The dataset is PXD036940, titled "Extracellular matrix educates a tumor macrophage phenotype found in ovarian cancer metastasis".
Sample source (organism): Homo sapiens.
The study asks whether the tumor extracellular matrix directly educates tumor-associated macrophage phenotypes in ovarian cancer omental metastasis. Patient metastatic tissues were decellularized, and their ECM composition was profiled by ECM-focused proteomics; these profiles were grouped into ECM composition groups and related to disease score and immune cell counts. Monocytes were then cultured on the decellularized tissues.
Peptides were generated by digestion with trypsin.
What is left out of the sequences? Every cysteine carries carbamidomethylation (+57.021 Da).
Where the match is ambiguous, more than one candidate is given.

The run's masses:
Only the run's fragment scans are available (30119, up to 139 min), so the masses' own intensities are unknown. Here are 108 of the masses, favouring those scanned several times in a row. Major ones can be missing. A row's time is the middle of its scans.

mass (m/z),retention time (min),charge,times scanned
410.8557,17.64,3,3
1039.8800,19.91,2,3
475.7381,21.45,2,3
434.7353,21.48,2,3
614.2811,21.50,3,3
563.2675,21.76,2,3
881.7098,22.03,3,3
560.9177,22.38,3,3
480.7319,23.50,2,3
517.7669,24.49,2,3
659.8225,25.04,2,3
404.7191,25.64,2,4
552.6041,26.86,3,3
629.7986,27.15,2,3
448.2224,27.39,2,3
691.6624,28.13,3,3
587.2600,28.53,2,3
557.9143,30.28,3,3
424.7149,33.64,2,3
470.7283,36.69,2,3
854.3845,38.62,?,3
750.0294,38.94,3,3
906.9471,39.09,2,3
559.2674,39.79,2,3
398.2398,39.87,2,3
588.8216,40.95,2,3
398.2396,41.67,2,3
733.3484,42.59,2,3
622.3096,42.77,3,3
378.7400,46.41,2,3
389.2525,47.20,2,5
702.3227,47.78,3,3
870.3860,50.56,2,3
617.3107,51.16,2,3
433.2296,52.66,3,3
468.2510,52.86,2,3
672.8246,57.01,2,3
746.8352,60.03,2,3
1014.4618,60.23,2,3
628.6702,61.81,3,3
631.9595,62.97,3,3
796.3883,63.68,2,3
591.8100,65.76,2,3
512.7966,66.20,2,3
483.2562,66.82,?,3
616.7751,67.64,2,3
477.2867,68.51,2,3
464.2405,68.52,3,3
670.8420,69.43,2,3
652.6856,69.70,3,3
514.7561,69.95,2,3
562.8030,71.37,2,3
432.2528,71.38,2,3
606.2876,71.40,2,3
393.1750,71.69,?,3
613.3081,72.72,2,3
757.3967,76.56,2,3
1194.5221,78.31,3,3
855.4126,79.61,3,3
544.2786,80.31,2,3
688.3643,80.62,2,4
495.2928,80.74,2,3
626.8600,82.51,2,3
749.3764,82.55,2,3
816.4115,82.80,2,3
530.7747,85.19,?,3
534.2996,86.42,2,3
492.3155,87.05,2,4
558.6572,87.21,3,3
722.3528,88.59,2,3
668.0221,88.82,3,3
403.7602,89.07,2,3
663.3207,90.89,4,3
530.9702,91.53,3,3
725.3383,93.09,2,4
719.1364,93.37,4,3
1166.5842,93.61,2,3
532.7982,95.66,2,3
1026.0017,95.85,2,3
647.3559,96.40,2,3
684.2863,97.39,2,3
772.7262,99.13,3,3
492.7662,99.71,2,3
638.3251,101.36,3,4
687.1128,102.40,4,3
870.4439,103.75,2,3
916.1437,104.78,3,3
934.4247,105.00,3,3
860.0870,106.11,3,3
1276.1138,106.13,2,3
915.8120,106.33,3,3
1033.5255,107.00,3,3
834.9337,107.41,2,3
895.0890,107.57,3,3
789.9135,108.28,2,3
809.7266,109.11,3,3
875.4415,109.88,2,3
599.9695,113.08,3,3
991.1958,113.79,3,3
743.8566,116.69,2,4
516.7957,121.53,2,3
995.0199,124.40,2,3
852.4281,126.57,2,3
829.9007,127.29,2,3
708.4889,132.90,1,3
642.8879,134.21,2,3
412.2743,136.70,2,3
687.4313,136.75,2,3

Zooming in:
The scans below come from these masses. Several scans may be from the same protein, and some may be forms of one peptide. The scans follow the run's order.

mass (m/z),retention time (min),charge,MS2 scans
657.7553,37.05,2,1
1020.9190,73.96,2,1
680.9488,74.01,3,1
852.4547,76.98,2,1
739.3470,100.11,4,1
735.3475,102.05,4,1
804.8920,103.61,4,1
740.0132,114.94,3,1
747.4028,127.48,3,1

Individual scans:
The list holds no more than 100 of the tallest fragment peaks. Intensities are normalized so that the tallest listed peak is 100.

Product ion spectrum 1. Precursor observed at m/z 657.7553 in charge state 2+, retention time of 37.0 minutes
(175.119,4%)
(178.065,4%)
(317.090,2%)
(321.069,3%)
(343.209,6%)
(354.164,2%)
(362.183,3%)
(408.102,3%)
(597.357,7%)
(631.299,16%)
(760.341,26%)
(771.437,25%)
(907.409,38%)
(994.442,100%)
Ion assignments: 175.119 (y1 +R) | 343.209 (y3 +PA) | 631.299 (y5 +CQ) | 760.341 (y6 +E) | 907.409 (y7 +F) | 994.442 (y8 +S) | 321.069 (b2 +CC) | 408.102 (b3 +S)
Ranking:
* CCSFECQPAR	99%
Protein: Collagen alpha-1(VI) chain (COL6A1, P12109)

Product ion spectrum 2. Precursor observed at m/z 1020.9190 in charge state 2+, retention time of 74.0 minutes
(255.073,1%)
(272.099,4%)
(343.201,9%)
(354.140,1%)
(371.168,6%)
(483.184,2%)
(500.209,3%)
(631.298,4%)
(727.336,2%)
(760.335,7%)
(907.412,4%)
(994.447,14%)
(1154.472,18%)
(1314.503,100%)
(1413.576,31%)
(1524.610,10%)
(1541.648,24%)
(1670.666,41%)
Against scan 1, this peptide measures about 726.33 Da heavier. Recurring here: scan 1's y5, y6, y7 and y8.
Ion assignments: 631.298 (y5) | 760.335 (y6 +E) | 907.412 (y7 +F) | 994.447 (y8 +S) | 1154.472 (y9 +C) | 1314.503 (y10 +C) | 1413.576 (y11 +V) | 1541.648 (y12 +Q) | 1670.666 (y13 +E) | 272.099 (b2 +(+43.01)-NN) | 371.168 (b3 +V) | 500.209 (b4 +E) | 727.336 (b6 +QV) | 1524.610 (y12-NH3) | 255.073 (b2-NH3) | 354.140 (b3-NH3) | 483.184 (b4-NH3)
Ranking:
* (+43.01)-NNVEQVCCSFECQPAR	60%
Protein: Collagen alpha-1(VI) chain (COL6A1, P12109), if the peptide is right

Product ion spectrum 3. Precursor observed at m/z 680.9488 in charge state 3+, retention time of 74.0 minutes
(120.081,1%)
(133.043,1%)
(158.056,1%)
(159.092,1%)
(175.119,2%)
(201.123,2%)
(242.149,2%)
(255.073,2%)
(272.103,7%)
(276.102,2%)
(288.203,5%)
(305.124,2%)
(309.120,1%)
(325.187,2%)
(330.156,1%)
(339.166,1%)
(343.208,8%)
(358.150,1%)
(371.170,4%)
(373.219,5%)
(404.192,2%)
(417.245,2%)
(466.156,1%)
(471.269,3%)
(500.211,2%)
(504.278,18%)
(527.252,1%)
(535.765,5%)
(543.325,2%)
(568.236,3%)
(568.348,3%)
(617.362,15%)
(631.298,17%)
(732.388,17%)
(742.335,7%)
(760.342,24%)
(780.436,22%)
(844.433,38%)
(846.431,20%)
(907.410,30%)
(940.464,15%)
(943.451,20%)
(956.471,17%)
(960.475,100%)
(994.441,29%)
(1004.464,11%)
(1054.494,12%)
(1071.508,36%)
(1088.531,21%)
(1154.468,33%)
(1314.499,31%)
Relative to scan 1, the neutral mass is about 726.33 Da heavier. The peaks in common include that scan's y1, y3, y5, y6, y7 and y8.
Ion assignments: 175.119 (y1 +R) | 343.208 (y3 +PA) | 471.269 (y4 +Q) | 631.298 (y5 +C) | 760.342 (y6 +E) | 907.410 (y7 +F) | 994.441 (y8 +S) | 1154.468 (y9 +C) | 1314.499 (y10 +C) | 158.056 (b1 +(+43.01)-N) | 272.103 (b2 +N) | 371.170 (b3 +V) | 500.211 (b4 +E) | 742.335 (y6-H2O) | 255.073 (b2-NH3) | 120.081 (Imm-F) | 133.043 (Imm-C(cam))
Ranking:
* (+43.01)-NNVEQVCCSFECQPAR	90%
Protein: Collagen alpha-1(VI) chain (COL6A1, P12109)

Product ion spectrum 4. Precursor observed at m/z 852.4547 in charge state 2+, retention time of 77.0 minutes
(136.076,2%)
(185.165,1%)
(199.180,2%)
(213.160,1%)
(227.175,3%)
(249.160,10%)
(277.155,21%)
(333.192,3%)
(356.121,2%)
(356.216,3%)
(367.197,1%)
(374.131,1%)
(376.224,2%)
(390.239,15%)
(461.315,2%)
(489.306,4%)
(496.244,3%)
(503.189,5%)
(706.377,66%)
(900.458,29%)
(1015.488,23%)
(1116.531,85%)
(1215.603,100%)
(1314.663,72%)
Ion assignments: 367.197 (y3 +GYK) | 496.244 (y4 +E) | 706.377 (y6 +PL) | 900.458 (y8 +GH) | 1015.488 (y9 +D) | 1116.531 (y10 +T) | 1215.603 (y11 +V) | 1314.663 (y12 +V) | 277.155 (b2 +YL) | 390.239 (b3 +I) | 489.306 (b4 +V) | 249.160 (a2) | 461.315 (a4) | 185.165 (int(IV-CO)) | 199.180 (int(LI-CO)) | 213.160 (int(IV)) | 227.175 (int(LI)) | 136.076 (Imm-Y)
Ranking:
* YLIVVTDGHPLEGYK	99%
Protein: Collagen alpha-1(VI) chain (COL6A1, P12109)

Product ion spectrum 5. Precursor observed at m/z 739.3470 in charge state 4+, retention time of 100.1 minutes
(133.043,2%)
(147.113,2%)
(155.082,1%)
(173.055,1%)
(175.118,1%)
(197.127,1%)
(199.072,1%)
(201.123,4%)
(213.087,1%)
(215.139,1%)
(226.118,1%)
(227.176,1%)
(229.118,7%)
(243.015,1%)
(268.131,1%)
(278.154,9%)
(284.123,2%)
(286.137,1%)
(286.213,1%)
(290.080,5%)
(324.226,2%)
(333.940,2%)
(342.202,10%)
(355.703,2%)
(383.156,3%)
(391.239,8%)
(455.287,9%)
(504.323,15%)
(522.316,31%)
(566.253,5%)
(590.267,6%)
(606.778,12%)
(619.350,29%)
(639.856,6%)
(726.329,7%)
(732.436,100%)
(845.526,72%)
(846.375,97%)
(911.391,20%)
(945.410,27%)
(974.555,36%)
Ion assignments: 147.113 (y1 +K) | 278.154 (y2 +M) | 391.239 (y3 +I) | 504.323 (y4 +I) | 619.350 (y5 +D) | 732.436 (y6 +L) | 845.526 (y7 +I) | 974.555 (y8 +E) | 155.082 (b2 +GP) | 284.123 (b3 +E) | 566.253 (b6 +GPQ) | 606.778 (b13++) | 846.375 (b18++) | 201.123 (int(LD-CO)) | 213.087 (int(PD)) | 226.118 (int(PQ)) | 227.176 (int(IL)) | 229.118 (int(LD)) | 268.131 (int(GPP(+15.99))) | 290.080 (int(EC)) | 342.202 (int(ILD)) | 383.156 (int(P(+15.99)GPD)) | 455.287 (int(ILDI)) | 590.267 (int(PP(+15.99)GHQG)) | 133.043 (Imm-C(cam))
Ranking:
* GPEGPQGPP(+15.99)GHQGPP(+15.99)GPDECEILDIIMK	30%
Protein: Collagen alpha-1(VI) chain (COL6A1, P12109), if the peptide is right

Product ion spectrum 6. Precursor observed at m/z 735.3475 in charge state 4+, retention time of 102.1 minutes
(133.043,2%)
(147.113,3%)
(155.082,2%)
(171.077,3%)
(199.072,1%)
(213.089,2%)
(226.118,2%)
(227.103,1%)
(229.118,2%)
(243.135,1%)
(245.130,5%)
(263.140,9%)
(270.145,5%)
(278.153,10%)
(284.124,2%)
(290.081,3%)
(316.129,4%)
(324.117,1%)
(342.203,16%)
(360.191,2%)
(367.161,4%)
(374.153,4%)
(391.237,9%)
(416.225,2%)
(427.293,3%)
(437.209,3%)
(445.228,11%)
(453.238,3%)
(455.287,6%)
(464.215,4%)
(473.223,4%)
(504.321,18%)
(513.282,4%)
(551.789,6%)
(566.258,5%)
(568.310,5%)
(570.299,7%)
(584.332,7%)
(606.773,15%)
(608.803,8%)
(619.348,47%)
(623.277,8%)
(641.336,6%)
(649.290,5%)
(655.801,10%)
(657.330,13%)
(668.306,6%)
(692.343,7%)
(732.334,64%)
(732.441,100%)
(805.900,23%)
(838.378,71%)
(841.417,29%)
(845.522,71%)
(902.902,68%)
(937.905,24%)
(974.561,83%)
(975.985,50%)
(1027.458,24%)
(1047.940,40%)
Ion assignments: 147.113 (y1 +K) | 278.153 (y2 +M) | 391.237 (y3 +I) | 504.321 (y4 +I) | 619.348 (y5 +D) | 845.522 (y7 +IL) | 974.561 (y8 +E) | 155.082 (b2 +GP) | 284.124 (b3 +E) | 566.258 (b6 +GPQ) | 623.277 (b7 +G) | 1027.458 (b11) | 606.773 (b13++ +QG) | 732.334 (b16++ +PPG) | 838.378 (b18++ +PD) | 902.902 (b19++ +E) | 171.077 (int(P(+15.99)G)) | 213.089 (int(PD)) | 226.118 (int(PQ)) | 227.103 (int(PE)) | 229.118 (int(LD)) | 243.135 (int(EI)) | 245.130 (int(IM)) | 290.081 (int(EC)) | 342.203 (int(ILD)) | 367.161 (int(PGPD)) | 455.287 (int(ILDI)) | 464.215 (int(PPGPD)) | 133.043 (Imm-C(cam))
Ranking:
* GPEGPQGPP(+15.99)GHQGPPGPDECEILDIIMK	70%
Protein: Collagen alpha-1(VI) chain (COL6A1, P12109), if the peptide is right

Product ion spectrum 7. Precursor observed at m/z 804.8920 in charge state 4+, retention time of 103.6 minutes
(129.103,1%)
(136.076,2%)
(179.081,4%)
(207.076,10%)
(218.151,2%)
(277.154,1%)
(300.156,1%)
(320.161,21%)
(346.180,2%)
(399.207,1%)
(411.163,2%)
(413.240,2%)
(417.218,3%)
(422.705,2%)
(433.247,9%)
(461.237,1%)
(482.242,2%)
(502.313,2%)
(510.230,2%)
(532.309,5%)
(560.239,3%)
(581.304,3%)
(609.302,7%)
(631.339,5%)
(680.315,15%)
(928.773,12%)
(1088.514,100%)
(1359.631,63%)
Ion assignments: 218.151 (y2 +AK) | 461.237 (y4 +NE) | 631.339 (y6 +AV) | 1359.631 (y13) | 680.315 (y13++) | 1088.514 (y20++) | 928.773 (y26+++) | 207.076 (b1 +(+43.01)-Y) | 320.161 (b2 +L) | 433.247 (b3 +I) | 532.309 (b4 +V) | 129.103 (y1-H2O) | 179.081 (a1) | 300.156 (int(LEG)) | 411.163 (int(TDGH)) | 136.076 (Imm-Y)
Ranking:
* (+43.01)-YLIVVTDGHPLEGYKEPCGGLEDAVNEAK	40%
Protein: Collagen alpha-1(VI) chain (COL6A1, P12109), if the peptide is right

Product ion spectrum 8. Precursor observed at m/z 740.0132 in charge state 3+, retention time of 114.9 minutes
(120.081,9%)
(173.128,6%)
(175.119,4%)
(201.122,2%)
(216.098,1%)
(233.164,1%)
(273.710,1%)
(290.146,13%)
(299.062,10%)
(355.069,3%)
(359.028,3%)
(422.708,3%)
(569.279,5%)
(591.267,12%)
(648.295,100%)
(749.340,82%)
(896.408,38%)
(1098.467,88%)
Ion assignments: 175.119 (y1 +R) | 290.146 (y2 +D) | 591.267 (y5 +SVD) | 648.295 (y6 +G) | 749.340 (y7 +T) | 896.408 (y8 +F) | 1098.467 (y10 +SN(+0.98)) | 201.122 (b2 +SL) | 173.128 (a2) | 216.098 (int(SQ)) | 120.081 (Imm-F)
Ranking:
* SLGSGGSVSQLFSN(+0.98)FTGSVDDR	90%
Protein: Olfactomedin-4 (OLFM4, Q6UX06)

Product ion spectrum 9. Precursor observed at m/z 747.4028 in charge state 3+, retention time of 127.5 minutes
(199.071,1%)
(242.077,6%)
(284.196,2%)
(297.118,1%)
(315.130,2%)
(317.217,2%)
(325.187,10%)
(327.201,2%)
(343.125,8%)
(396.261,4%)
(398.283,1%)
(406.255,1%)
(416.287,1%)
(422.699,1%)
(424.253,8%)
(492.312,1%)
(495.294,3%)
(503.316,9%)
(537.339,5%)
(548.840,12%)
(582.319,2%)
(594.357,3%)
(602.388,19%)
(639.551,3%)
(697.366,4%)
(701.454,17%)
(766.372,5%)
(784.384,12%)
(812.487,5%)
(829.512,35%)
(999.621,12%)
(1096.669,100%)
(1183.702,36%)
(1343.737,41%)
Ion assignments: 317.217 (y3 +GIK) | 416.287 (y4 +V) | 503.316 (y5 +S) | 602.388 (y6 +V) | 701.454 (y7 +V) | 829.512 (y8 +Q) | 999.621 (y10 +GI) | 1096.669 (y11 +P) | 548.840 (y11++) | 1183.702 (y12 +S) | 1343.737 (y13 +C) | 784.384 (b7) | 812.487 (y8-NH3) | 406.255 (y8-H2O++) | 242.077 (b2-H2O) | 343.125 (b3-H2O) | 766.372 (b7-H2O) | 325.187 (int(PLN)) | 327.201 (int(LNV)) | 424.253 (int(PLNV)) | 495.294 (int(PGIQV)) | 537.339 (int(PLNVL)) | 594.357 (int(PGIQVV)) | 697.366 (int(PLNVLC))
Ranking:
* (+43.01)-DTTPLNVLCSPGIQVVSVGIK	65%
Protein: Collagen alpha-1(VI) chain (COL6A1, P12109), if the peptide is right

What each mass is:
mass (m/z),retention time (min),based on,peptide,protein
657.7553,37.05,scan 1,CCSFECQPAR,COL6A1
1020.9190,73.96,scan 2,(+43.01)-NNVEQVCCSFECQPAR (uncertain),"COL6A1, if the peptide is right"
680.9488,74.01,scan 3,(+43.01)-NNVEQVCCSFECQPAR,COL6A1
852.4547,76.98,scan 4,YLIVVTDGHPLEGYK,COL6A1
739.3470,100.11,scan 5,GPEGPQGPP(+15.99)GHQGPP(+15.99)GPDECEILDIIMK (only a guess),"COL6A1, if the peptide is right"
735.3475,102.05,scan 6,GPEGPQGPP(+15.99)GHQGPPGPDECEILDIIMK (uncertain),"COL6A1, if the peptide is right"
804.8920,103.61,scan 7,(+43.01)-YLIVVTDGHPLEGYKEPCGGLEDAVNEAK (only a guess),"COL6A1, if the peptide is right"
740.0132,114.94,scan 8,SLGSGGSVSQLFSN(+0.98)FTGSVDDR,OLFM4
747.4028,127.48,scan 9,(+43.01)-DTTPLNVLCSPGIQVVSVGIK (uncertain),"COL6A1, if the peptide is right"

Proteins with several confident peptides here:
- Scans 1, 3 and 4: 3 peptides of Collagen alpha-1(VI) chain (COL6A1, P12109). These scans cover residues 152-166 and 241-256 of its 1028 residues. Scans 2, 5, 6, 7 and 9 may belong here too.